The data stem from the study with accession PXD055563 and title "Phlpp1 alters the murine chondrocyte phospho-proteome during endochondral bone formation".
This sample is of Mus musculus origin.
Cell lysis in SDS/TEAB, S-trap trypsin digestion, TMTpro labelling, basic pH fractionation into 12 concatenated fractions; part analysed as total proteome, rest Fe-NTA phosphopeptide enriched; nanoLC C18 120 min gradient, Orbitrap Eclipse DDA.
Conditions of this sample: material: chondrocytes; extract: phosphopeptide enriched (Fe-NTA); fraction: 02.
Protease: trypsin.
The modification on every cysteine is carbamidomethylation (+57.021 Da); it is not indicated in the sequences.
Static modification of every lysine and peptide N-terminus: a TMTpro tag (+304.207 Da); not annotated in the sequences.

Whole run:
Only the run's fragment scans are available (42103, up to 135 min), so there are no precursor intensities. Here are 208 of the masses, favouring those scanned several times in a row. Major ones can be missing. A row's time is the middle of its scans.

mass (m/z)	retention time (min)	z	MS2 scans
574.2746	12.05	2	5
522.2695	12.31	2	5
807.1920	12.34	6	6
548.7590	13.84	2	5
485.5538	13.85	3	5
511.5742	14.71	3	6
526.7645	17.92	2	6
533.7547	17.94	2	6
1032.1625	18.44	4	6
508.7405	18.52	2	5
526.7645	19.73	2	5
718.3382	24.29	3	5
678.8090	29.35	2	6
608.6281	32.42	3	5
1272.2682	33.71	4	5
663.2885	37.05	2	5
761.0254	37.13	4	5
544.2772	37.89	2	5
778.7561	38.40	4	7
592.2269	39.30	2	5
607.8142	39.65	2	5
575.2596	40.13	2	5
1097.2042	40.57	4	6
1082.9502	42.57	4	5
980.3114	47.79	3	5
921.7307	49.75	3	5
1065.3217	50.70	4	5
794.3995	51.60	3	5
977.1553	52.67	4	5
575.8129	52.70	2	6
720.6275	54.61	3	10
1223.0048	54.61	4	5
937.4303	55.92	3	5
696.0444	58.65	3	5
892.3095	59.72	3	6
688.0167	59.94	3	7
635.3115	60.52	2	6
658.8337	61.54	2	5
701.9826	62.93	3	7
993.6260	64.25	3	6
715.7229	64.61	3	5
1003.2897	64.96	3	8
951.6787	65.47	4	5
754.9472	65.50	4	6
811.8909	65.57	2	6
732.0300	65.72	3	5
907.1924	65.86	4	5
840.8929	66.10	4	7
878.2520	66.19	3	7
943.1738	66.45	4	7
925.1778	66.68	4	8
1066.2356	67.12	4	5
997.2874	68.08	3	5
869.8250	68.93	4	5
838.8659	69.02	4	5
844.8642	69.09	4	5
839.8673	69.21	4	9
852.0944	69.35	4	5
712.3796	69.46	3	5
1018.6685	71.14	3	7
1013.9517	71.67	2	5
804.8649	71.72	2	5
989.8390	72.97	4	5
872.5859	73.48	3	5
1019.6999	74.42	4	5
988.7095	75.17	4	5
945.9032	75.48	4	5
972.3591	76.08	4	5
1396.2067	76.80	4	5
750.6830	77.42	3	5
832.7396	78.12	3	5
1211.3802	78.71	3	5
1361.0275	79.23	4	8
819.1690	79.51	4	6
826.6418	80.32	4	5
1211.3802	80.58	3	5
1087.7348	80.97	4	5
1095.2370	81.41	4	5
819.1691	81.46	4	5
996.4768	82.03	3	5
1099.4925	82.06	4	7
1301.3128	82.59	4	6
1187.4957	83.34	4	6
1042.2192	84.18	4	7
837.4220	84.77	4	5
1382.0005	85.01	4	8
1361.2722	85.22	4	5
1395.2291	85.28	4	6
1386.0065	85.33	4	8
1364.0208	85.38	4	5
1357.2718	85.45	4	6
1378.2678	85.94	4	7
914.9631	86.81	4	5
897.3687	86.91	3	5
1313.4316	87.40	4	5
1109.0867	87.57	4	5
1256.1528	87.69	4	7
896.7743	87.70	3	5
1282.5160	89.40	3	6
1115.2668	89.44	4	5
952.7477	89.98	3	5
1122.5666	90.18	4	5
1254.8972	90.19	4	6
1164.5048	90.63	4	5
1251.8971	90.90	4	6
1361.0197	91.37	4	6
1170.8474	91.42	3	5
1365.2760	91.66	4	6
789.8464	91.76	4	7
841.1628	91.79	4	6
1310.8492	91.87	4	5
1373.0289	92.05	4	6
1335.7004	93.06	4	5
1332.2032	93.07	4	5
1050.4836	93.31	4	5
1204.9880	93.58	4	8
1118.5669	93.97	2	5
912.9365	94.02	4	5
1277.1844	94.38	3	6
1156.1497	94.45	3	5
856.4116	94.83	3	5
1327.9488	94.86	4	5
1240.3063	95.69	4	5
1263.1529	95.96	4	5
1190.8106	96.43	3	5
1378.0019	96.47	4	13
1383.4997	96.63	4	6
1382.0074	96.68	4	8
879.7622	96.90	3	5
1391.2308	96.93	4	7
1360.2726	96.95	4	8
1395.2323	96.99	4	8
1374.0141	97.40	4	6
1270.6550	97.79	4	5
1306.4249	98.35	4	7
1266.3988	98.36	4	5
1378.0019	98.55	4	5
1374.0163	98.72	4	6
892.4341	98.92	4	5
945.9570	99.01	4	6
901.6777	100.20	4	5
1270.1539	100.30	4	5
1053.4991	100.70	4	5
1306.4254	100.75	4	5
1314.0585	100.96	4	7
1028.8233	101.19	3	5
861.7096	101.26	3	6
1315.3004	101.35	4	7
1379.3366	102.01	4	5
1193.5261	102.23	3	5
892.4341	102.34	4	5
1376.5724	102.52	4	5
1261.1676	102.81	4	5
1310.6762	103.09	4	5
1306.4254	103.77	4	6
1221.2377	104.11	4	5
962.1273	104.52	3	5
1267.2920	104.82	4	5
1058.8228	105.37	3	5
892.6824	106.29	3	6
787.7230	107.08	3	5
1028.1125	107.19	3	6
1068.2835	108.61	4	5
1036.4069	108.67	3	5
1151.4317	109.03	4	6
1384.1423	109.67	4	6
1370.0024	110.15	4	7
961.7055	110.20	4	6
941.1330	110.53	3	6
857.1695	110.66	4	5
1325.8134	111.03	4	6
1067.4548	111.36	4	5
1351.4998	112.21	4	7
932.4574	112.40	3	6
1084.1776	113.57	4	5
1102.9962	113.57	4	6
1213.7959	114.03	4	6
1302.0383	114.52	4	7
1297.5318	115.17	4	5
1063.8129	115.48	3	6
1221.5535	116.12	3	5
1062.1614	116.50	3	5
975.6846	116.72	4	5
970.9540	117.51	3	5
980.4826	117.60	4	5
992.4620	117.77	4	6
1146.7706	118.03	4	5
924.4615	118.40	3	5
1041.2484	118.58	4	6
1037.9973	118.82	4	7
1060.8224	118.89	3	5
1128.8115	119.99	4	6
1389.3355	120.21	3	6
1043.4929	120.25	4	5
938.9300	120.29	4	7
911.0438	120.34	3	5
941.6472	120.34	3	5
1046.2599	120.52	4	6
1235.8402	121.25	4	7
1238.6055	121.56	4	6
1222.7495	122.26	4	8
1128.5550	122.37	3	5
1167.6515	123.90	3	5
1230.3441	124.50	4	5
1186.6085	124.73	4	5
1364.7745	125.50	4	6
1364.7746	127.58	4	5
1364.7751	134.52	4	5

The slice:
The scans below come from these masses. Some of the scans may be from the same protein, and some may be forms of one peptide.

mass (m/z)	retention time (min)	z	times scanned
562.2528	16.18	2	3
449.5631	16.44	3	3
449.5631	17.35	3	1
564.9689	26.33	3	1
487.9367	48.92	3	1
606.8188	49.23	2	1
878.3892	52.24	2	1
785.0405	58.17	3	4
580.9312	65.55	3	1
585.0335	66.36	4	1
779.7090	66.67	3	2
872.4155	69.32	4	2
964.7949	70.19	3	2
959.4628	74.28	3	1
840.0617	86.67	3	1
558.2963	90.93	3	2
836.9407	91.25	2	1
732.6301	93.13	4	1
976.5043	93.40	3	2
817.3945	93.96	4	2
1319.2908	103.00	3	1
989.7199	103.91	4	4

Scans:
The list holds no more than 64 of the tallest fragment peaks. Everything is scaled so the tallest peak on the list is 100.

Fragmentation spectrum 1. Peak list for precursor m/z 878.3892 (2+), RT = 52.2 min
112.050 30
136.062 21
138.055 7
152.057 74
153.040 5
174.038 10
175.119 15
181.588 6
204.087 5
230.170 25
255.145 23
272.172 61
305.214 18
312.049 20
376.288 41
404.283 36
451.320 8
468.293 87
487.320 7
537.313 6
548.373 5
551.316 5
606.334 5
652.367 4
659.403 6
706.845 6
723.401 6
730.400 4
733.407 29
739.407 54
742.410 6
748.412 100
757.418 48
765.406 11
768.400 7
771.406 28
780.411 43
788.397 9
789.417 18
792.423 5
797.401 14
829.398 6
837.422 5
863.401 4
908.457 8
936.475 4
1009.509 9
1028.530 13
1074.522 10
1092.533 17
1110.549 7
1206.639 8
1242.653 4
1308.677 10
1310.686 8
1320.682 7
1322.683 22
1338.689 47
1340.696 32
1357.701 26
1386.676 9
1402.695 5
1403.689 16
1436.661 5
What each peak is: y1 at 175.119; y2-NH3 at 255.145; y2 at 272.172; cleaved tag at 305.214; a1 at 376.288; b1 at 404.283; y4 at 468.293; b2-CH4SO at 487.320; y5-H3PO4 at 537.313; b2 at 551.316; b3 at 652.367; b4-CH4SO at 659.403; b4 at 723.401; y8-H3PO4 at 768.400; b5-H3PO4 at 792.423; parent-H3PO4++ at 829.398; b7-H3PO4 at 936.475
Matches: {"VM[Oxidation]TAS[Phospho]GSSS[Phospho]PVPR": "good"}
Source protein: Synaptopodin (Synpo, Q8CC35)

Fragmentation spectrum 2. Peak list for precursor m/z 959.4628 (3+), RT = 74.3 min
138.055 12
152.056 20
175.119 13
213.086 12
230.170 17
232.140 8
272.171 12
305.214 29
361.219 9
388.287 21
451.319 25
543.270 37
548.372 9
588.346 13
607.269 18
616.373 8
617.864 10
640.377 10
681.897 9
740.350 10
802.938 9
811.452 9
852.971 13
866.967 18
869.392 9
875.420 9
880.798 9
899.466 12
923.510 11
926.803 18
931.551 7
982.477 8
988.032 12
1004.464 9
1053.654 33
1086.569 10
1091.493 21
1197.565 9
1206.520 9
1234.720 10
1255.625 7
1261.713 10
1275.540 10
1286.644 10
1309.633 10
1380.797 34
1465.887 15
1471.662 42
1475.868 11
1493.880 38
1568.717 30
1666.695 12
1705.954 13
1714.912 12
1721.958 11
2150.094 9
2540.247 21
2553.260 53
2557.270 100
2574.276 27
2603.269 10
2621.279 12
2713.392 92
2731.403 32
What each peak is: y1 at 175.119; y2 at 232.140; cleaved tag at 305.214; y5-CH4SO at 543.270; b8++ at 588.346; y5 at 607.269; b3-NH3 at 616.373; b13++ at 802.938; b14++ at 866.967; b15++ at 923.510; parent-H3PO4+++ at 926.803; b16++ at 988.032; b18-H3PO4++ at 1086.569; b14-H2O at 1714.912
Matches: {"TARPFGIQSPGTSQIEQS[Phospho]PMM[Oxidation]GR": "tentative", "TARPFGIQSPGTSQIEQS[Phospho]PM[Oxidation]MGR": "tentative"}
The doubt is over which residue is modified.
Source protein: Synaptopodin (Synpo, Q8CC35)

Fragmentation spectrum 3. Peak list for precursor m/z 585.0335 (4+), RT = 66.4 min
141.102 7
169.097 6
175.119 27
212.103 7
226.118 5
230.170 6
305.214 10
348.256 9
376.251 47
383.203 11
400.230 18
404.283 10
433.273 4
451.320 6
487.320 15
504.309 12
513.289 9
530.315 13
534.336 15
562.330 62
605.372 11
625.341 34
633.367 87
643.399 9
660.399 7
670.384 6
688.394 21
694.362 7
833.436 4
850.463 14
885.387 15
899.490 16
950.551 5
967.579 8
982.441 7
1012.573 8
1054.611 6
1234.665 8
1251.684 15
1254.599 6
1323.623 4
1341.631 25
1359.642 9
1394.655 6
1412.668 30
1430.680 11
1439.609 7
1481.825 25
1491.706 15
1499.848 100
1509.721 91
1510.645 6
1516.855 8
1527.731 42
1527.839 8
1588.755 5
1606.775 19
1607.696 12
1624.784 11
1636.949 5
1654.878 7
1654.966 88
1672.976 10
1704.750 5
What each peak is: int AP-CO at 141.102; int AP at 169.097; y1 at 175.119; int PQ at 226.118; cleaved tag at 305.214; a1 at 348.256; b1 at 376.251; y3-NH3 at 383.203; y3 at 400.230; a2 at 534.336; b2 at 562.330; a3 at 605.372; y5 at 625.341; b3 at 633.367; y6-H3PO4 at 694.362; y7-H3PO4 at 850.463; y11-H3PO4 at 1254.599; y12-H3PO4 at 1341.631; y13-H3PO4 at 1412.668; y12 at 1439.609; y14-H3PO4 at 1509.721; y13 at 1510.645; y15-H3PO4 at 1606.775; y14 at 1607.696; y15 at 1704.750
Matches: {"AWAPPASSMADRS[Phospho]PQPQR": "good"}
Source protein: Synaptopodin (Synpo, Q8CC35)

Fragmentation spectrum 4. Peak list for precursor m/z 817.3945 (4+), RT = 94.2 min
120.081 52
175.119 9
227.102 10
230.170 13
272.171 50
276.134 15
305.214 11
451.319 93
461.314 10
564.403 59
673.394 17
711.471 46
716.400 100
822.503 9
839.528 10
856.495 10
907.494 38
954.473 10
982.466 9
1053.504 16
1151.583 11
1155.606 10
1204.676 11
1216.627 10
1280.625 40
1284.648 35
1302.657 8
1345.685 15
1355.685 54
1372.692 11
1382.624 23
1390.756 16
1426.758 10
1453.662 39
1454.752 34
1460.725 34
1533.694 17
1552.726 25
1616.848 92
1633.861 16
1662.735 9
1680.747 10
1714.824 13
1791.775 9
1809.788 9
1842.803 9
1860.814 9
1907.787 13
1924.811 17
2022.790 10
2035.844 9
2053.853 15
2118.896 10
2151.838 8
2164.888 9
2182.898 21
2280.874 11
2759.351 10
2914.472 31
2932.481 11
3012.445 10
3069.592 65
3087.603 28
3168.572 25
What each peak is: y1 at 175.119; y2 at 272.171; cleaved tag at 305.214; b4-H3PO4 at 716.400; a6 at 954.473; b6 at 982.466; b7 at 1053.504; b9-H3PO4 at 1155.606; y8-H3PO4 at 1204.676; b10-H3PO4 at 1284.648; y8 at 1302.657; b11-H3PO4 at 1355.685; b10 at 1382.624; y9-H3PO4 at 1390.756; b11 at 1453.662; b12-H3PO4 at 1454.752; b12 at 1552.726; y11-H3PO4 at 1616.848; y11 at 1714.824
Matches: {"DRAS[Phospho]PAAAEEAVPEWASCLKS[Phospho]PR": "good"}
Source protein: Synaptopodin (Synpo, Q8CC35)

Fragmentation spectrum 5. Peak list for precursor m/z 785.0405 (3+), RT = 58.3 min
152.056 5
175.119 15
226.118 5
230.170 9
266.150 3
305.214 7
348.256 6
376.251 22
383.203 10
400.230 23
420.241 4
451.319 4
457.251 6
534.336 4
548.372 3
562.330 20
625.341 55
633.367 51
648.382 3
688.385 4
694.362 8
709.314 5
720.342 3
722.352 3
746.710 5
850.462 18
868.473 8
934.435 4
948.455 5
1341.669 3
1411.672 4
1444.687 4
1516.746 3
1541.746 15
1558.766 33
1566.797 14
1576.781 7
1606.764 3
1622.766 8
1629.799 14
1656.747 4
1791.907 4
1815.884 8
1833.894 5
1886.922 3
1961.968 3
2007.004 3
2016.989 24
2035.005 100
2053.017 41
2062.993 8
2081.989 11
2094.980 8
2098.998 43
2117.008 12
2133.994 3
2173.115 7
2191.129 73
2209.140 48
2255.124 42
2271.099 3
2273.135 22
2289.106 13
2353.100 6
Relative to scan 3, this peptide measures about 15.99 Da heavier. Recurring here: scan 3's b1, b2, b3, y1, y3 and y5.
What each peak is: y1 at 175.119; int APP at 266.150; cleaved tag at 305.214; a1 at 348.256; b1 at 376.251; y3-NH3 at 383.203; y3 at 400.230; a2 at 534.336; b2 at 562.330; y5 at 625.341; b3 at 633.367; y6-H3PO4 at 694.362; y7-H3PO4 at 850.462; b11-CH4SO at 1341.669; y15-H3PO4 at 1622.766; y15-CH4SO at 1656.747; parent at 2353.100
Matches: {"AWAPPASSM[Oxidation]ADRS[Phospho]PQPQR": "fair", "AWAPPAS[Phospho]SM[Oxidation]ADRSPQPQR": "speculative"}
The doubt is over which residue is modified.
Source protein: Synaptopodin (Synpo, Q8CC35)

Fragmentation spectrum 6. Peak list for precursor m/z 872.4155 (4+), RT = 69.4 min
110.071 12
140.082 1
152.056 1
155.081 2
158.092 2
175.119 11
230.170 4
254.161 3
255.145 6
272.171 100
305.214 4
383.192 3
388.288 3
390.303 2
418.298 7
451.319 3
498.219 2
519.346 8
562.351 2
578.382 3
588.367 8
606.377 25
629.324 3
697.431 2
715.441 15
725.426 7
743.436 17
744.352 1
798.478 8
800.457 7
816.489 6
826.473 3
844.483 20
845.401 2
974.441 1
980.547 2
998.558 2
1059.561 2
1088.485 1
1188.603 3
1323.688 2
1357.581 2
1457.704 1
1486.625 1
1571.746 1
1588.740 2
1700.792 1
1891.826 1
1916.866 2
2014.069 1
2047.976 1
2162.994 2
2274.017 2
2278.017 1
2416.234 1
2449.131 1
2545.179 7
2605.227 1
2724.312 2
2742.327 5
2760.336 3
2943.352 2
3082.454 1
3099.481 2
What each peak is: Imm-H at 110.071; int PG at 155.081; y1-NH3 at 158.092; y1 at 175.119; y2-H2O at 254.161; y2-NH3 at 255.145; y2 at 272.171; cleaved tag at 305.214; int PGLD at 383.192; a1 at 390.303; b1 at 418.298; int PGLDD at 498.219; b2 at 519.346; int EK at 562.351; a3 at 578.382; b3-H2O at 588.367; b3 at 606.377; y5 at 629.324; a4 at 715.441; b4-H2O at 725.426; b4 at 743.436; y6 at 744.352; a5 at 816.489; b5-H2O at 826.473; b5 at 844.483; y7 at 845.401; y8 at 974.441; b7-H2O at 980.547; b7 at 998.558; y9 at 1088.485; b10-H2O at 1323.688; y12-H3PO4 at 1357.581; y13-H3PO4 at 1486.625; b13-H2O at 2014.069; y15-H3PO4 at 2047.976; y16-H3PO4 at 2162.994; y17-H3PO4 at 2278.017; y20-H3PO4 at 2545.179; b20-H3PO4 at 2760.336; b22-H2O at 3082.454
Matches: {"LTSHTPGLDDEKEAS[Phospho]ENETDIEDPR": "firm"}
Source protein: Nesprin-2 (Syne2, Q6ZWQ0)

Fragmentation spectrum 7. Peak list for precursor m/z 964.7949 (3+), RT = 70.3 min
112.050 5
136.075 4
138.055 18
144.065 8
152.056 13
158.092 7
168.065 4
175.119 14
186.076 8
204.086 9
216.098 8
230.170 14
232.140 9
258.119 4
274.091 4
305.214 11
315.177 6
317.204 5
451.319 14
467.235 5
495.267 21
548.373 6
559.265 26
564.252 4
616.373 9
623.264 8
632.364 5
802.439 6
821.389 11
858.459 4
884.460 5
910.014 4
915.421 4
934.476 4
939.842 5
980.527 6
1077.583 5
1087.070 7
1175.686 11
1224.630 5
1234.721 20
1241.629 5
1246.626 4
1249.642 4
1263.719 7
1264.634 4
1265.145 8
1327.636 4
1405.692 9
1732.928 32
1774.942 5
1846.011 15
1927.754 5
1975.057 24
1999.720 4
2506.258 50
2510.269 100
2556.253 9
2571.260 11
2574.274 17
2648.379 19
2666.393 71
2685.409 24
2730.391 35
What each peak is: y1-NH3 at 158.092; y1 at 175.119; y2 at 232.140; cleaved tag at 305.214; y3-CH4SO at 315.177; b3++ at 317.204; y5-CH4SO at 559.265; b3-NH3 at 616.373; y5 at 623.264; b14-NH3++ at 858.459; b8 at 1175.686; b14 at 1732.928; b15 at 1846.011; b16 at 1975.057
Matches: {"TARPFGIQSPGTSQIEQS[Phospho]PM[Oxidation]M[Oxidation]GR": "good"}
Source protein: Synaptopodin (Synpo, Q8CC35)

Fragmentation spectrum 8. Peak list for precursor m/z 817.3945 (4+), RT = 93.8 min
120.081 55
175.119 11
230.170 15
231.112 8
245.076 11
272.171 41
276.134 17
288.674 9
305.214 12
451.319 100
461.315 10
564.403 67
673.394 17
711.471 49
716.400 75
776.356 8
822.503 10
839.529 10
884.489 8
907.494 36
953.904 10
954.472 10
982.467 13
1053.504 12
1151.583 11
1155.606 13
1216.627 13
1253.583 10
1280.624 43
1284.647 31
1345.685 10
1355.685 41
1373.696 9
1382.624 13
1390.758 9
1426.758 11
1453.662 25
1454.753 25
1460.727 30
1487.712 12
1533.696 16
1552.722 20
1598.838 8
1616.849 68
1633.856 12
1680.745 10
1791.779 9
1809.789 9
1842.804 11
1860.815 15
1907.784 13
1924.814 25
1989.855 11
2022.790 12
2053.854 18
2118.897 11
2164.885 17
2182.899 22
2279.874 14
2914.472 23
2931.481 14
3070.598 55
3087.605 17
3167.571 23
The same precursor as scan 4 and at about the same time. Shared peaks include scan 4's b6, b7, b10, b11, b12, y1 and y2.
What each peak is: y1 at 175.119; y2 at 272.171; b2++ at 288.674; cleaved tag at 305.214; b4-H3PO4 at 716.400; b6-H3PO4 at 884.489; a6 at 954.472; b6 at 982.467; b7 at 1053.504; b9-H3PO4 at 1155.606; b9 at 1253.583; b10-H3PO4 at 1284.647; b11-H3PO4 at 1355.685; b10 at 1382.624; y9-H3PO4 at 1390.758; b11 at 1453.662; b12-H3PO4 at 1454.753; b12 at 1552.722; y11-H3PO4 at 1616.849
Matches: {"DRAS[Phospho]PAAAEEAVPEWASCLKS[Phospho]PR": "good"}
Source protein: Synaptopodin (Synpo, Q8CC35)

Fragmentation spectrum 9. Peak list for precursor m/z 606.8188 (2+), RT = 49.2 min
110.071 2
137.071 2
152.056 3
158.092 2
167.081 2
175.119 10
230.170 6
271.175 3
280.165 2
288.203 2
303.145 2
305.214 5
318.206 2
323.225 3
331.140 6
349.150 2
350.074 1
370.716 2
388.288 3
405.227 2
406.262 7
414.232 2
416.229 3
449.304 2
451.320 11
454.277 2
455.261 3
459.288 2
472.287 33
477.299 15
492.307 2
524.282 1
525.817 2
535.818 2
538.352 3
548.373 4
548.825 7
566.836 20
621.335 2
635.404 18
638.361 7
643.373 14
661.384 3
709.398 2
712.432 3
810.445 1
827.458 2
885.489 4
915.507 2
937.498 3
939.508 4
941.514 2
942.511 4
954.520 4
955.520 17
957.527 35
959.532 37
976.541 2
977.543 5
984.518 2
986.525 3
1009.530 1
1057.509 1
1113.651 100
What each peak is: y1-NH3 at 158.092; y1 at 175.119; y2-NH3 at 271.175; y2 at 288.203; cleaved tag at 305.214; b1 at 406.262; a2 at 449.304; y4-H2O at 454.277; y4-NH3 at 455.261; b2-H2O at 459.288; y4 at 472.287; b2 at 477.299; y6-H3PO4 at 638.361; b4-H3PO4 at 643.373; y7-H3PO4 at 709.398; b6-H3PO4 at 827.458
Matches: {"TAPS[Phospho]PSLR": "firm"}
Source protein: Shugoshin 2A (Sgo2a, Q7TSY8)

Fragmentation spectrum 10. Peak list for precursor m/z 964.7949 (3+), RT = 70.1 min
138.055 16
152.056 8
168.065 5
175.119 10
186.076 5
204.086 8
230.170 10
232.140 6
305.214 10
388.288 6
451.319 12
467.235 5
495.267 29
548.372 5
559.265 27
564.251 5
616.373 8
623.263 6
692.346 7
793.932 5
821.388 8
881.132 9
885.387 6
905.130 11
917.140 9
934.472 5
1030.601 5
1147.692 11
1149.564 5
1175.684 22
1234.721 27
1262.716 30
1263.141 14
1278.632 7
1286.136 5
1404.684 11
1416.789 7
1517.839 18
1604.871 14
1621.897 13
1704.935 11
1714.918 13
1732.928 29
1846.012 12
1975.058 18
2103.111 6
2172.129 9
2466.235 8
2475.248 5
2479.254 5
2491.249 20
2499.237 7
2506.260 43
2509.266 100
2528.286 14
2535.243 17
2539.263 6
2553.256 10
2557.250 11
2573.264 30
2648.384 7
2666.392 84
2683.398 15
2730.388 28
Same precursor as scan 7 and at about the same time. Shared peaks include scan 7's b8, b14, b15, b16, y1, y2 and y5.
What each peak is: y1 at 175.119; y2 at 232.140; cleaved tag at 305.214; y5-CH4SO at 559.265; b3-NH3 at 616.373; y5 at 623.263; b13-H2O++ at 793.932; b7-NH3 at 1030.601; a8 at 1147.692; b8 at 1175.684; a9 at 1234.721; b9 at 1262.716; b11 at 1416.789; b12 at 1517.839; b13 at 1604.871; a14 at 1704.935; b14-H2O at 1714.918; b14 at 1732.928; b15 at 1846.012; b16 at 1975.058; b17 at 2103.111; b18-H3PO4 at 2172.129
Matches: {"TARPFGIQSPGTSQIEQS[Phospho]PM[Oxidation]M[Oxidation]GR": "firm"}
Source protein: Synaptopodin (Synpo, Q8CC35)

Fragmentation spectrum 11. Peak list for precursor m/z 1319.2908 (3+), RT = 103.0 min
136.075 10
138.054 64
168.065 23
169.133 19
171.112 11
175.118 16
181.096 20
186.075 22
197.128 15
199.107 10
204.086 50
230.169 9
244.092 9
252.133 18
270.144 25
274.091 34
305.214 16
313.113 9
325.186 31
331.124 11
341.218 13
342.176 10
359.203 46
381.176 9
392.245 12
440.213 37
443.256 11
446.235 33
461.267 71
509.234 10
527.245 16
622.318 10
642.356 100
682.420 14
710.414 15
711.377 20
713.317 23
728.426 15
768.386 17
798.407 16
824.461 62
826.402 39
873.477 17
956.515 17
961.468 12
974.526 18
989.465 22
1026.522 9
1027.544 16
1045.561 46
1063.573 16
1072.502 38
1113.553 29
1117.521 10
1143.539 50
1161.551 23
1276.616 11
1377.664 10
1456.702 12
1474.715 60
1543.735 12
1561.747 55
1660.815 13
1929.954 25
What each peak is: Imm-Y at 136.075; int PV-CO at 169.133; int GL at 171.112; y1 at 175.118; int PT-H2O at 181.096; int PV at 197.128; int PT at 199.107; int QD at 244.092; int TAP-H2O at 252.133; int TAP at 270.144; cleaved tag at 305.214; int QDS-H2O at 313.113; int PVQ at 325.186; int QDS at 331.124; y3-NH3 at 342.176; y3 at 359.203; b1 at 392.245; int PVQD at 440.213; y4 at 446.235; b2-H3PO4 at 461.267; int PVQDS at 527.245; y6 at 642.356; y7-H3PO4 at 711.377; b4 at 713.317; b5-H3PO4 at 728.426; a5 at 798.407; y8-H3PO4 at 824.461; b5 at 826.402; a6 at 961.468; b6 at 989.465; y10-H3PO4 at 1026.522; b8-H3PO4 at 1063.573; b7-H2O at 1072.502; y11-H3PO4 at 1113.553; b8-H2O at 1143.539; b8 at 1161.551; y12-H3PO4 at 1276.616; y13-H3PO4 at 1377.664; y14-H3PO4 at 1474.715; y15-H3PO4 at 1561.747; y16-H3PO4 at 1660.815; y19-H3PO4 at 1929.954
Matches: {"SS[Phospho]PGLYTAPVQDSLQPTAVSPTYSSDIS[Phospho]PVSPSR": "firm"}
Source protein: Synaptopodin (Synpo, Q8CC35)

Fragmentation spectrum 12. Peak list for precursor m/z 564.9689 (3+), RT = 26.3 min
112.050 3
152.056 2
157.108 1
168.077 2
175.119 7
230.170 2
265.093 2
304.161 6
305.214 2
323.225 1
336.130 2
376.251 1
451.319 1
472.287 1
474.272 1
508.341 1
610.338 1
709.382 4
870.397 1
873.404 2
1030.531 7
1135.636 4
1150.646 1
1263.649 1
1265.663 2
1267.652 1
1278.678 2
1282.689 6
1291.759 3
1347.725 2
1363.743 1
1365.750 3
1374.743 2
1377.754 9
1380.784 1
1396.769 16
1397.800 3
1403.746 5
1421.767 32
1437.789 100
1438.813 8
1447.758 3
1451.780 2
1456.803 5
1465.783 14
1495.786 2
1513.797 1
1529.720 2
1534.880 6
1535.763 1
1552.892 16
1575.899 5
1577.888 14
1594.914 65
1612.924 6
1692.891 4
What each peak is: y1-H2O at 157.108; y1 at 175.119; y2 at 304.161; cleaved tag at 305.214; b1 at 376.251; y7-H3PO4++ at 610.338; y6 at 1150.646; b6-H3PO4 at 1291.759; parent at 1692.891
Matches: {"AS[Phospho]REKEER": "good"}
Source protein: Pre-mRNA 3'-end-processing factor FIP1 (Fip1l1, Q9D824)

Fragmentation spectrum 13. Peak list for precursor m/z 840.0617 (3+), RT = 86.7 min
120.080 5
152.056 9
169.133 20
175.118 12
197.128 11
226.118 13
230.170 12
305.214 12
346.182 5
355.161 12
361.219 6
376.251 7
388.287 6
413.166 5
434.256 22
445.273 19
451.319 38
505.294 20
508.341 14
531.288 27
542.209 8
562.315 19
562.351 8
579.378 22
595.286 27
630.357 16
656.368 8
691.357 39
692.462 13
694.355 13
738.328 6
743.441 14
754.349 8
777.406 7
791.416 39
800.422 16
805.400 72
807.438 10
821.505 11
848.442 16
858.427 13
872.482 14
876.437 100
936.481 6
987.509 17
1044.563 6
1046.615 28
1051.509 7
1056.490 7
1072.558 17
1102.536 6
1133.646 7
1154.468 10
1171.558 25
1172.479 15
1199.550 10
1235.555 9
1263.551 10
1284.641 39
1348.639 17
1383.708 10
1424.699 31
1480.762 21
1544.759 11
What each peak is: y1 at 175.118; cleaved tag at 305.214; y3 at 361.219; b1 at 434.256; b2 at 505.294; y5-CH4SO at 531.288; b3 at 562.315; y5 at 595.286; y6-CH4SO at 630.357; b4 at 691.357; y6 at 694.355; y7-CH4SO at 743.441; a5 at 777.406; b5 at 805.400; y7 at 807.438; a6 at 848.442; b6-H2O at 858.427; y8-CH4SO at 872.482; b6 at 876.437; y8 at 936.481; y9-CH4SO at 987.509; a8 at 1044.563; y9 at 1051.509; b8 at 1072.558; y10-CH4SO at 1102.536; y11-H3PO4 at 1235.555; y12-H3PO4 at 1348.639; y14-H3PO4 at 1544.759
Matches: {"EAGENAPVLS[Phospho]DDELVSM[Oxidation]SVR": "firm"}
Source protein: Transcription factor MafK (Mafk, Q61827)

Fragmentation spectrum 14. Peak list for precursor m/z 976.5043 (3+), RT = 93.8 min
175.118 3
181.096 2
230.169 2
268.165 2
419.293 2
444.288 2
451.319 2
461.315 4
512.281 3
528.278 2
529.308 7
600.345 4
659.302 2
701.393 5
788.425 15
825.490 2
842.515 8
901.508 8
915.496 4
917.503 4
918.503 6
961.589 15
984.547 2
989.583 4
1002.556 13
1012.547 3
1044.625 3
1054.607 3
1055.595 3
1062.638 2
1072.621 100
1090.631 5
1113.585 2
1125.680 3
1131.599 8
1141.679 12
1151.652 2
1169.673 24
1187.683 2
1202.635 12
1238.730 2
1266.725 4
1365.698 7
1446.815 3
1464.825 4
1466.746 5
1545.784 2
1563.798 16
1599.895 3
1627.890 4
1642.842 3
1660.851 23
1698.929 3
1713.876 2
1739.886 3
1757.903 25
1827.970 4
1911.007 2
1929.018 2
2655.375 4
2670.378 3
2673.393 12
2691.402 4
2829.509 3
What each peak is: y1 at 175.118; int PLG at 268.165; b1 at 461.315; y5-NH3 at 512.281; y5 at 529.308; y6 at 600.345; int PPTYAE at 659.302; y7 at 701.393; y8 at 788.425; b5-NH3 at 825.490; b5 at 842.515; y9 at 901.508; a6 at 961.589; y10-H2O at 984.547; b6 at 989.583; y10 at 1002.556; b7-H3PO4 at 1072.621; y11-H2O at 1113.585; y11 at 1131.599; b8-H3PO4 at 1169.673; y12 at 1202.635; b9-H3PO4 at 1266.725; y13 at 1365.698; b11-H3PO4 at 1464.825; y14 at 1466.746; b11-NH3 at 1545.784; y15 at 1563.798; b12-H3PO4 at 1627.890; y16-H2O at 1642.842; y16 at 1660.851; b13-H3PO4 at 1698.929; y17-H2O at 1739.886; y17 at 1757.903; b14-H3PO4 at 1827.970; b15-H3PO4 at 1929.018
Matches: {"RPLGNFT[Phospho]PPPTYAETLSTAPVASR": "firm"}
Source protein: Synaptopodin (Synpo, Q8CC35)

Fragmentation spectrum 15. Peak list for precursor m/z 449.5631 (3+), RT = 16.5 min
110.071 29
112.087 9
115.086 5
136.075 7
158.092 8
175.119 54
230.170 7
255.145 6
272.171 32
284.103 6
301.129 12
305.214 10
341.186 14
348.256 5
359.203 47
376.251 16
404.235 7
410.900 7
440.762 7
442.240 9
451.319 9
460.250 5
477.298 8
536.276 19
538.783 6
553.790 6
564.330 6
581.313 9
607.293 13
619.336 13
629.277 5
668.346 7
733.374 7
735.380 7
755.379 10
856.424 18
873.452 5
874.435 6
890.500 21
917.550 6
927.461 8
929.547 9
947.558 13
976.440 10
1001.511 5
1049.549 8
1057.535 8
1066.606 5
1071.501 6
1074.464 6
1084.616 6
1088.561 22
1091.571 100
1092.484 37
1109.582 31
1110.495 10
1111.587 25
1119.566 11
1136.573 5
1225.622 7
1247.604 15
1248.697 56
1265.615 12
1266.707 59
What each peak is: Imm-R-NH3 at 112.087; y1-NH3 at 158.092; y1 at 175.119; cleaved tag at 305.214; a1 at 348.256; y3 at 359.203; b1 at 376.251; b5++ at 404.235; y4-H3PO4 at 442.240; b2 at 477.298; b3 at 564.330; y8-H3PO4 at 873.452; b6-H3PO4 at 890.500
Matches: {"ATSSRT[Phospho]PSR": "good", "ATSS[Phospho]RTPSR": "speculative"}
The doubt is over which residue is modified.
Source protein: Synaptopodin (Synpo, Q8CC35)

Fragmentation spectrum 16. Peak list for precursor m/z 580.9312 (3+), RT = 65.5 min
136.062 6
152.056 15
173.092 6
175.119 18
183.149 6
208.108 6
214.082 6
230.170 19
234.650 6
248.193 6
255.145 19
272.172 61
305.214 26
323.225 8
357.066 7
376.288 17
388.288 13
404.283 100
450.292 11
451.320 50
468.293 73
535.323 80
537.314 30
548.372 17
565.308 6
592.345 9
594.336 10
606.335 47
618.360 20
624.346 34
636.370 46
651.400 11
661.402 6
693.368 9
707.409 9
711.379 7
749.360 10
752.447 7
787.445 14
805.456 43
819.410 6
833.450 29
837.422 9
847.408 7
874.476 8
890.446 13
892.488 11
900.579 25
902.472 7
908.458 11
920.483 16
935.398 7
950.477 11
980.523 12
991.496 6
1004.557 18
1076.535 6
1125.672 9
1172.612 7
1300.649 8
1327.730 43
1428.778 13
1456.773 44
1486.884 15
What each peak is: int TA at 173.092; y1 at 175.119; y4++ at 234.650; y2-NH3 at 255.145; y2 at 272.172; cleaved tag at 305.214; a1 at 376.288; b1 at 404.283; y4 at 468.293; b2 at 535.323; y5-H3PO4 at 537.314; b3-H2O at 618.360; y6-H3PO4 at 624.346; b3 at 636.370; b4 at 707.409; y7-H3PO4 at 711.379; b6-H3PO4 at 833.450; b7-H3PO4 at 920.483; y9-H3PO4 at 935.398
Matches: {"VMTAS[Phospho]GSSS[Phospho]PVPR at M+1": "good"}
Source protein: Synaptopodin (Synpo, Q8CC35)

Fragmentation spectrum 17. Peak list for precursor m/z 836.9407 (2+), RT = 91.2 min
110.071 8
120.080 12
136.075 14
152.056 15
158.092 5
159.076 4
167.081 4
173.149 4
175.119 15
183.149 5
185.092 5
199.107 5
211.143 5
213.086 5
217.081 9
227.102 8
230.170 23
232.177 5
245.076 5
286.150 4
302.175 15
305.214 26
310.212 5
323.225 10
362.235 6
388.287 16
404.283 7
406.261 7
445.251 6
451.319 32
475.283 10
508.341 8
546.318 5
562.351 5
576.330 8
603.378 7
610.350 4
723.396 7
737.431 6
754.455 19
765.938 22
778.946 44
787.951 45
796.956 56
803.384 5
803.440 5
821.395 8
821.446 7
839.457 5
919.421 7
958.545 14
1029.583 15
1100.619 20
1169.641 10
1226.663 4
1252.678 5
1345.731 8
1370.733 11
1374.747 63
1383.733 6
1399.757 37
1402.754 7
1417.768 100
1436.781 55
What each peak is: Imm-F at 120.080; y1-NH3 at 158.092; y1 at 175.119; y2-NH3 at 286.150; cleaved tag at 305.214; int PLV at 310.212; b1 at 406.261; y4 at 445.251; b2-H3PO4 at 475.283; b3-H3PO4 at 546.318; y7-NH3 at 737.431; y7 at 754.455; parent-H3PO4++ at 787.951; b6-H3PO4 at 821.446; b6 at 919.421; y9 at 958.545; y10 at 1029.583; y11 at 1100.619; y12-H3PO4 at 1169.641
Matches: {"TS[Phospho]AAGFPLVAAQR": "firm"}
Source protein: Zinc finger CCCH-type antiviral protein 1 (Zc3hav1, Q3UPF5)

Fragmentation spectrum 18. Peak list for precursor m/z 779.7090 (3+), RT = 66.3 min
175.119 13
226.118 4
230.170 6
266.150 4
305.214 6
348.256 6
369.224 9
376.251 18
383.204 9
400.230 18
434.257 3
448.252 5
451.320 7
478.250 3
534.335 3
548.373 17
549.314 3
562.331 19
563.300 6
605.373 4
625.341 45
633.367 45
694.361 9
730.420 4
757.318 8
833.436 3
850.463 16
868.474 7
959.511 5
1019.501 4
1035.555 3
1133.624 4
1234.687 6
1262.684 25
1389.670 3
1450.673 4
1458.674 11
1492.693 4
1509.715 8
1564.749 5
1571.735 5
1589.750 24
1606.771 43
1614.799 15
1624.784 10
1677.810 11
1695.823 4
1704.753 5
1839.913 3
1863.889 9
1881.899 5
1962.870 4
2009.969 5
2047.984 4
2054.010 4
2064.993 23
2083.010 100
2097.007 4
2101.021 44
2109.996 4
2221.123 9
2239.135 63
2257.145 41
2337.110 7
The same neutral mass as scan 3, at another charge and at about the same time. Shared peaks include scan 3's b1, b2, b3, y1, y3, y5 and y15.
What each peak is: y1 at 175.119; int APP at 266.150; cleaved tag at 305.214; a1 at 348.256; b1 at 376.251; y3-NH3 at 383.204; y3 at 400.230; a2 at 534.335; b2 at 562.331; a3 at 605.373; y5 at 625.341; b3 at 633.367; y6-H3PO4 at 694.361; b4 at 730.420; y7-H3PO4 at 850.463; b11 at 1389.670; y14-H3PO4 at 1509.715; y15-H3PO4 at 1606.771; b13-H3PO4 at 1614.799; y16-H3PO4 at 1677.810; y15 at 1704.753; b15-H3PO4 at 1839.913; y17-H3PO4 at 1863.889; parent at 2337.110
Matches: {"AWAPPASSMADRS[Phospho]PQPQR": "good"}
Source protein: Synaptopodin (Synpo, Q8CC35)

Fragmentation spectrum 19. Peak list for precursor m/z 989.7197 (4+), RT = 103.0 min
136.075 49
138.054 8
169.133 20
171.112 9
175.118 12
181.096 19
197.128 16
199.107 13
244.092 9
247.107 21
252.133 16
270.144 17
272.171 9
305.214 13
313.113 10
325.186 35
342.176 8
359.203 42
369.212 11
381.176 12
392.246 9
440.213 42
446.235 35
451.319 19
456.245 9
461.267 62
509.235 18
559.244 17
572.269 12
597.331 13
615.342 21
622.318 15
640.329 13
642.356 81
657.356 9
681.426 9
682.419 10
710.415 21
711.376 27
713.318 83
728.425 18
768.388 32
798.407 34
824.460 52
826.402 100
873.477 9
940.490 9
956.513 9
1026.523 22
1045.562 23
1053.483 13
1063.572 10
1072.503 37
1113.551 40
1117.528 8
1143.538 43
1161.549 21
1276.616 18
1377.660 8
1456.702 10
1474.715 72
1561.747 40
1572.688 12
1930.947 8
The same neutral mass as scan 11, in a different charge state and at about the same time. Recurring here: that scan's b1, b4, b5, b8, y1, y3, y4 and y6.
What each peak is: Imm-Y at 136.075; int PV-CO at 169.133; int GL at 171.112; y1 at 175.118; int PT-H2O at 181.096; int PV at 197.128; int PT at 199.107; int QD at 244.092; int TAP-H2O at 252.133; int TAP at 270.144; cleaved tag at 305.214; int PVQ at 325.186; y3-NH3 at 342.176; y3 at 359.203; int TAPV at 369.212; b1 at 392.246; int PVQD at 440.213; y4 at 446.235; int PTAVS at 456.245; b2-H3PO4 at 461.267; b2 at 559.244; b4-H3PO4 at 615.342; int PVQDSL at 640.329; y6 at 642.356; y7-H3PO4 at 711.376; b4 at 713.318; b5-H3PO4 at 728.425; a5 at 798.407; y8-H3PO4 at 824.460; b5 at 826.402; y10-H3PO4 at 1026.523; b8-H3PO4 at 1063.572; b7-H2O at 1072.503; y11-H3PO4 at 1113.551; b8-H2O at 1143.538; b8 at 1161.549; y12-H3PO4 at 1276.616; y13-H3PO4 at 1377.660; y14-H3PO4 at 1474.715; y15-H3PO4 at 1561.747; y14 at 1572.688
Matches: {"SS[Phospho]PGLYTAPVQDSLQPTAVSPTYSSDIS[Phospho]PVSPSR": "firm"}
Source protein: Synaptopodin (Synpo, Q8CC35)

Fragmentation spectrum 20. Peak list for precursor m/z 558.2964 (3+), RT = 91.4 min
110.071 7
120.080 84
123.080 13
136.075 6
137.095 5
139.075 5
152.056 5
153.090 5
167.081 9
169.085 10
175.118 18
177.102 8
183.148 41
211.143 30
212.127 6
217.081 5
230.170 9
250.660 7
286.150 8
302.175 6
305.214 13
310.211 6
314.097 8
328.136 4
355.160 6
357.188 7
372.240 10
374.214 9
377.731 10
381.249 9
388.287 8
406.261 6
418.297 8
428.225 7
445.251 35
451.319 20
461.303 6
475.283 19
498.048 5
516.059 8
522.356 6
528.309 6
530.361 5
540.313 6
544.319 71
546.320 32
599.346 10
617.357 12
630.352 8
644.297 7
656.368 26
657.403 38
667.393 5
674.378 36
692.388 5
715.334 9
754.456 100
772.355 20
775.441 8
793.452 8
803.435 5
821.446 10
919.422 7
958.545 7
The same neutral mass as scan 17, in a different charge state and at about the same time. Shared peaks include scan 17's b1, b6, y1, y4, y7 and y9.
What each peak is: Imm-F at 120.080; y1 at 175.118; int PL-CO at 183.148; int PL at 211.143; y2-NH3 at 286.150; cleaved tag at 305.214; int PLV at 310.211; y3-NH3 at 357.188; y3 at 374.214; y7++ at 377.731; int PLVA at 381.249; b1 at 406.261; y4-NH3 at 428.225; y4 at 445.251; b2-H3PO4 at 475.283; y5 at 544.319; b3-H3PO4 at 546.320; b4-H3PO4 at 617.357; b3 at 644.297; y6 at 657.403; b5-H3PO4 at 674.378; b4 at 715.334; y7 at 754.456; b5 at 772.355; b6-H3PO4 at 821.446; b6 at 919.422; y9 at 958.545
Matches: {"TS[Phospho]AAGFPLVAAQR": "firm"}
Source protein: Zinc finger CCCH-type antiviral protein 1 (Zc3hav1, Q3UPF5)

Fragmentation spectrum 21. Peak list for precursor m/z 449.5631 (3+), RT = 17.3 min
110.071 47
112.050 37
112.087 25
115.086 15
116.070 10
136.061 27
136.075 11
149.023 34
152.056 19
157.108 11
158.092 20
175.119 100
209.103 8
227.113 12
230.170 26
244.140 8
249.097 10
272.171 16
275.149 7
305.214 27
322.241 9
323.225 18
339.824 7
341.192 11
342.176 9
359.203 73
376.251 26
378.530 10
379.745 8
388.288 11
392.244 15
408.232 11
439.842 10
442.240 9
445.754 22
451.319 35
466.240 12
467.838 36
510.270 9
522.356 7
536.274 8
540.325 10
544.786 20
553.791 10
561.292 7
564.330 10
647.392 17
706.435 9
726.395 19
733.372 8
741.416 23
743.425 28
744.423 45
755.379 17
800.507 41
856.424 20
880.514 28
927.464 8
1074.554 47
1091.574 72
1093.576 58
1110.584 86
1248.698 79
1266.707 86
The same precursor as scan 15. The peaks in common include that scan's b1, b3, y1 and y3.
What each peak is: Imm-R-NH3 at 112.087; y1-H2O at 157.108; y1-NH3 at 158.092; y1 at 175.119; y2-H2O at 244.140; cleaved tag at 305.214; y3-H2O at 341.192; y3-NH3 at 342.176; y3 at 359.203; b1 at 376.251; y4-H3PO4 at 442.240; b6-H3PO4++ at 445.754; b3 at 564.330
Matches: {"ATSSRT[Phospho]PSR": "good", "ATSS[Phospho]RTPSR": "speculative"}
The doubt is over which residue is modified.
Source protein: Synaptopodin (Synpo, Q8CC35)

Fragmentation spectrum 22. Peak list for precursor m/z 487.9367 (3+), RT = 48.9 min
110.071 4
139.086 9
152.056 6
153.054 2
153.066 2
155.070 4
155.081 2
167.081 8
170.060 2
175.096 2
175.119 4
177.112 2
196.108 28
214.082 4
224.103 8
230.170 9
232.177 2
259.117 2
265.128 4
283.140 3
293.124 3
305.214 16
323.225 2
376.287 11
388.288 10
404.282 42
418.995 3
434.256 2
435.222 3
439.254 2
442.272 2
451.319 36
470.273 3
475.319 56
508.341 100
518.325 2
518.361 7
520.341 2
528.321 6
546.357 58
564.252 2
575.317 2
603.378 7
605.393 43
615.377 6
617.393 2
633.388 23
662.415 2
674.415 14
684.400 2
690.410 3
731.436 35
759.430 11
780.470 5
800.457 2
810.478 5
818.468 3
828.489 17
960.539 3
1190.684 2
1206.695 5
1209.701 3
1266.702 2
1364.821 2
What each peak is: int PG at 155.081; cleaved tag at 305.214; a1 at 376.287; b1 at 404.282; y1 at 451.319; b2 at 475.319; y2 at 508.341; a3 at 518.361; b3 at 546.357; y3 at 605.393; b4-H2O at 615.377; b4 at 633.388; a5 at 662.415; y4-H3PO4 at 674.415; b5 at 690.410; y5-H3PO4 at 731.436; b6-H3PO4 at 759.430; y6-H3PO4 at 818.468; y8-H3PO4 at 960.539
Matches: {"VAASGS[Phospho]PGK": "firm"}
Source protein: Zinc finger CCCH-type antiviral protein 1 (Zc3hav1, Q3UPF5)

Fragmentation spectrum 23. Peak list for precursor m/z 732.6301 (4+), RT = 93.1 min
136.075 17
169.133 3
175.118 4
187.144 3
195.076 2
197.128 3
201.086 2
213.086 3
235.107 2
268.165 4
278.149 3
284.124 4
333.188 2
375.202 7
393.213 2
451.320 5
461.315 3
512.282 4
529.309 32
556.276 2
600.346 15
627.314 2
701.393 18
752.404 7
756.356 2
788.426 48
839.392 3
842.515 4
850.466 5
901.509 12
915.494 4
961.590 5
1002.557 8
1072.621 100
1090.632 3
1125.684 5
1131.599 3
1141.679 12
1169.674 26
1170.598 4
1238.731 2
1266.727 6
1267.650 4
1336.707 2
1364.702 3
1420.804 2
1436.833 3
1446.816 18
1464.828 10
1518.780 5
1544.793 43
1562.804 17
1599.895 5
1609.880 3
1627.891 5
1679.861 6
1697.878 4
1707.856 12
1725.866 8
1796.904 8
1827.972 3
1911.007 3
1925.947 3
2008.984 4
Same neutral mass as scan 14, in a different charge state. Recurring here: that scan's y1, y5, y6, y7, y8, y9, y10 and y11.
What each peak is: Imm-Y at 136.075; int PV-CO at 169.133; y1 at 175.118; int PV at 197.128; int AE at 201.086; int YA at 235.107; int PLG at 268.165; y3 at 333.188; int PPPT at 393.213; b1 at 461.315; y5-NH3 at 512.282; y5 at 529.309; int PPPTY at 556.276; y6 at 600.346; int PPPTYA at 627.314; y7 at 701.393; y8 at 788.426; b5 at 842.515; y9 at 901.509; y10 at 1002.557; b7-H3PO4 at 1072.621; y11 at 1131.599; b8-H3PO4 at 1169.674; b7 at 1170.598; b9-H3PO4 at 1266.727; b8 at 1267.650; a9 at 1336.707; b9 at 1364.702; b11-H3PO4 at 1464.828; b11-H2O at 1544.793; b11 at 1562.804; b12-H3PO4 at 1627.891; a12 at 1697.878; b12-H2O at 1707.856; b12 at 1725.866; b13 at 1796.904; b14-H3PO4 at 1827.972; b14 at 1925.947; b15-H2O at 2008.984
Matches: {"RPLGNFT[Phospho]PPPTYAETLSTAPVASR": "firm"}
Source protein: Synaptopodin (Synpo, Q8CC35)

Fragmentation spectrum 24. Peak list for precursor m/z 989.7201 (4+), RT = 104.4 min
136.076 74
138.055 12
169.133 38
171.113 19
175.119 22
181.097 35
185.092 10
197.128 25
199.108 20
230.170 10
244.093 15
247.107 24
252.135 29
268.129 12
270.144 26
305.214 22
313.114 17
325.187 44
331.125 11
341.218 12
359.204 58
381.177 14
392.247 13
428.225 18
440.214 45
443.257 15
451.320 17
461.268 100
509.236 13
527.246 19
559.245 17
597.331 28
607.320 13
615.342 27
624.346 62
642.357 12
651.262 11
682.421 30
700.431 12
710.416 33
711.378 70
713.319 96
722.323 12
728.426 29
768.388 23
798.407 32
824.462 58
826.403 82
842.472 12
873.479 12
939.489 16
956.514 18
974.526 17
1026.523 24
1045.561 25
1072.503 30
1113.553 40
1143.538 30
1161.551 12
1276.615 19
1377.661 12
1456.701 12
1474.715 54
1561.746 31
The same neutral mass as scan 11, in a different charge state. A modification may sit on another residue here, which would move the fragments between the two sites. The peaks in common include scan 11's b1, b4, b5, b8, y1 and y3.
What each peak is: Imm-Y at 136.076; int PV-CO at 169.133; int GL at 171.113; y1 at 175.119; int PT-H2O at 181.097; int SP at 185.092; int PV at 197.128; int PT at 199.108; int QD at 244.093; int TAP-H2O at 252.135; int TAP at 270.144; cleaved tag at 305.214; int QDS-H2O at 313.114; int PVQ at 325.187; int QDS at 331.125; y3 at 359.204; b1 at 392.247; y4-H3PO4 at 428.225; int PVQD at 440.214; b2-H3PO4 at 461.268; int PVQDS at 527.246; b2 at 559.245; b4-H3PO4 at 615.342; y6-H3PO4 at 624.346; int PTYSSD at 651.262; y7-H3PO4 at 711.378; b4 at 713.319; y6 at 722.323; b5-H3PO4 at 728.426; a5 at 798.407; y8-H3PO4 at 824.462; b5 at 826.403; y9-H3PO4 at 939.489; y10-H3PO4 at 1026.523; b7-H2O at 1072.503; y11-H3PO4 at 1113.553; b8-H2O at 1143.538; b8 at 1161.551; y12-H3PO4 at 1276.615; y13-H3PO4 at 1377.661; y14-H3PO4 at 1474.715; y15-H3PO4 at 1561.746
Matches: {"SS[Phospho]PGLYTAPVQDSLQPTAVSPTYSSDISPVS[Phospho]PSR": "firm"}
Source protein: Synaptopodin (Synpo, Q8CC35)

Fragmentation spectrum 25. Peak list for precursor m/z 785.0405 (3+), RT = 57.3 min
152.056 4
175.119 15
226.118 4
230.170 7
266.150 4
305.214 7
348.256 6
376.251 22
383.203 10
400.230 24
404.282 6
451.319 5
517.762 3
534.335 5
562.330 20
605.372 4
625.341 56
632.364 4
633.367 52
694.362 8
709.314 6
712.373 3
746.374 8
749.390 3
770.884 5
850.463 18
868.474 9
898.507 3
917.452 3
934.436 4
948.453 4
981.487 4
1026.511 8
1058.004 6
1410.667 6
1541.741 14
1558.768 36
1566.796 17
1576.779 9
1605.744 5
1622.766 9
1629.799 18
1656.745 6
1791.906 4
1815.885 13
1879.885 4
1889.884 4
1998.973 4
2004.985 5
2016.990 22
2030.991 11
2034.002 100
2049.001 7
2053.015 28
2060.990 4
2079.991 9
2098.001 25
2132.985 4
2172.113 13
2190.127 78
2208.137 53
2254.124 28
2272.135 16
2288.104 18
What each peak is: y1 at 175.119; int APP at 266.150; cleaved tag at 305.214; a1 at 348.256; b1 at 376.251; y3-NH3 at 383.203; y3 at 400.230; a2 at 534.335; b2 at 562.330; a3 at 605.372; y5 at 625.341; b3 at 633.367; y6-H3PO4 at 694.362; y7-H3PO4 at 850.463; b6 at 898.507; y15-H3PO4 at 1622.766; y15-CH4SO at 1656.745; y17-H3PO4 at 1879.885; b15-CH4SO at 1889.884
Matches: {"AWAPPASSM[Oxidation]ADRS[Phospho]PQPQR": "tentative", "AWAPPAS[Phospho]SM[Oxidation]ADRSPQPQR": "speculative", "AWAPPASS[Phospho]M[Oxidation]ADRSPQPQR": "speculative"}
The doubt is over which residue is modified.
Source protein: Synaptopodin (Synpo, Q8CC35)

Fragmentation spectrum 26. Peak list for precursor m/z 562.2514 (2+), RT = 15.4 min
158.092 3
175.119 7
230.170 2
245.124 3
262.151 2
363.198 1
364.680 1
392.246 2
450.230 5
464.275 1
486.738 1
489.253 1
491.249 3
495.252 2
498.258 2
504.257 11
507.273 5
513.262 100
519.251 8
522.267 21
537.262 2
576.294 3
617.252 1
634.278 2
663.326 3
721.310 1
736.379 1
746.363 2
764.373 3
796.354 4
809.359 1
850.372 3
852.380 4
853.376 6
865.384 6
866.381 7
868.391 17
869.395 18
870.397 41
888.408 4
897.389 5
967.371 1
What each peak is: y1-NH3 at 158.092; y1 at 175.119; y2-NH3 at 245.124; y2 at 262.151; y3 at 363.198; b1 at 392.246; y4 at 450.230; b2 at 507.273; parent-H3PO4++ at 513.262; y5-H3PO4 at 519.251; b3-H3PO4 at 576.294; y6-H3PO4 at 634.278; b4-H3PO4 at 663.326; b5-H3PO4 at 764.373
Matches: {"SDS[Phospho]STSR": "firm"}
Source protein: Zinc finger CCCH-type antiviral protein 1 (Zc3hav1, Q3UPF5)

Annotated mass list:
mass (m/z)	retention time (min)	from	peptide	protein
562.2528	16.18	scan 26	SDS[Phospho]STSR	Zc3hav1
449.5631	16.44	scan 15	ATSSRT[Phospho]PSR (site uncertain)	Synpo
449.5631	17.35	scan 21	ATSSRT[Phospho]PSR (site uncertain)	Synpo
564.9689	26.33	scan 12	AS[Phospho]REKEER	Fip1l1
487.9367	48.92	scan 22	VAASGS[Phospho]PGK	Zc3hav1
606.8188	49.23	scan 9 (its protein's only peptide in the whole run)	TAPS[Phospho]PSLR	Sgo2a (rests on one peptide)
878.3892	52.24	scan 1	VM[Oxidation]TAS[Phospho]GSSS[Phospho]PVPR	Synpo
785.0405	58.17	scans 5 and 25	AWAPPASSM[Oxidation]ADRS[Phospho]PQPQR (site uncertain)	Synpo
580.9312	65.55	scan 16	VMTAS[Phospho]GSSS[Phospho]PVPR at M+1	Synpo
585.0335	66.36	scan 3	AWAPPASSMADRS[Phospho]PQPQR	Synpo
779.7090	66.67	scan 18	AWAPPASSMADRS[Phospho]PQPQR	Synpo
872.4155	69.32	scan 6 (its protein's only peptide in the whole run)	LTSHTPGLDDEKEAS[Phospho]ENETDIEDPR	Syne2 (rests on one peptide)
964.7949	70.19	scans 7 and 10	TARPFGIQSPGTSQIEQS[Phospho]PM[Oxidation]M[Oxidation]GR	Synpo
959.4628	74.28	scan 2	TARPFGIQSPGTSQIEQS[Phospho]PMM[Oxidation]GR (site uncertain)	Synpo
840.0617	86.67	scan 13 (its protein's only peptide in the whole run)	EAGENAPVLS[Phospho]DDELVSM[Oxidation]SVR	Mafk (rests on one peptide)
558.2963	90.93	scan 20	TS[Phospho]AAGFPLVAAQR	Zc3hav1
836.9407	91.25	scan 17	TS[Phospho]AAGFPLVAAQR	Zc3hav1
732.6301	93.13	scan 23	RPLGNFT[Phospho]PPPTYAETLSTAPVASR	Synpo
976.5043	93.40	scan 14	RPLGNFT[Phospho]PPPTYAETLSTAPVASR	Synpo
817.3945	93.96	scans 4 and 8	DRAS[Phospho]PAAAEEAVPEWASCLKS[Phospho]PR	Synpo
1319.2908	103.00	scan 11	SS[Phospho]PGLYTAPVQDSLQPTAVSPTYSSDIS[Phospho]PVSPSR	Synpo
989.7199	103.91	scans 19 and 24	SS[Phospho]PGLYTAPVQDSLQPTAVSPTYSSDISPVS[Phospho]PSR	Synpo

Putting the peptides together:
- Scans 1, 2, 3, 4, 5, 7, 8, 10, 11, 14, 15, 16, 18, 19, 21, 23, 24 and 25: 7 peptides of Synaptopodin (Synpo, Q8CC35). These scans cover residues 110-122, 471-493, 500-517, 541-564, 669-691, 817-825 and 863-896 of its 929 residues.
- Scans 17, 20, 22 and 26: 3 peptides of Zinc finger CCCH-type antiviral protein 1 (Zc3hav1, Q3UPF5). These scans cover residues 342-361 and 548-556 of its 946 residues.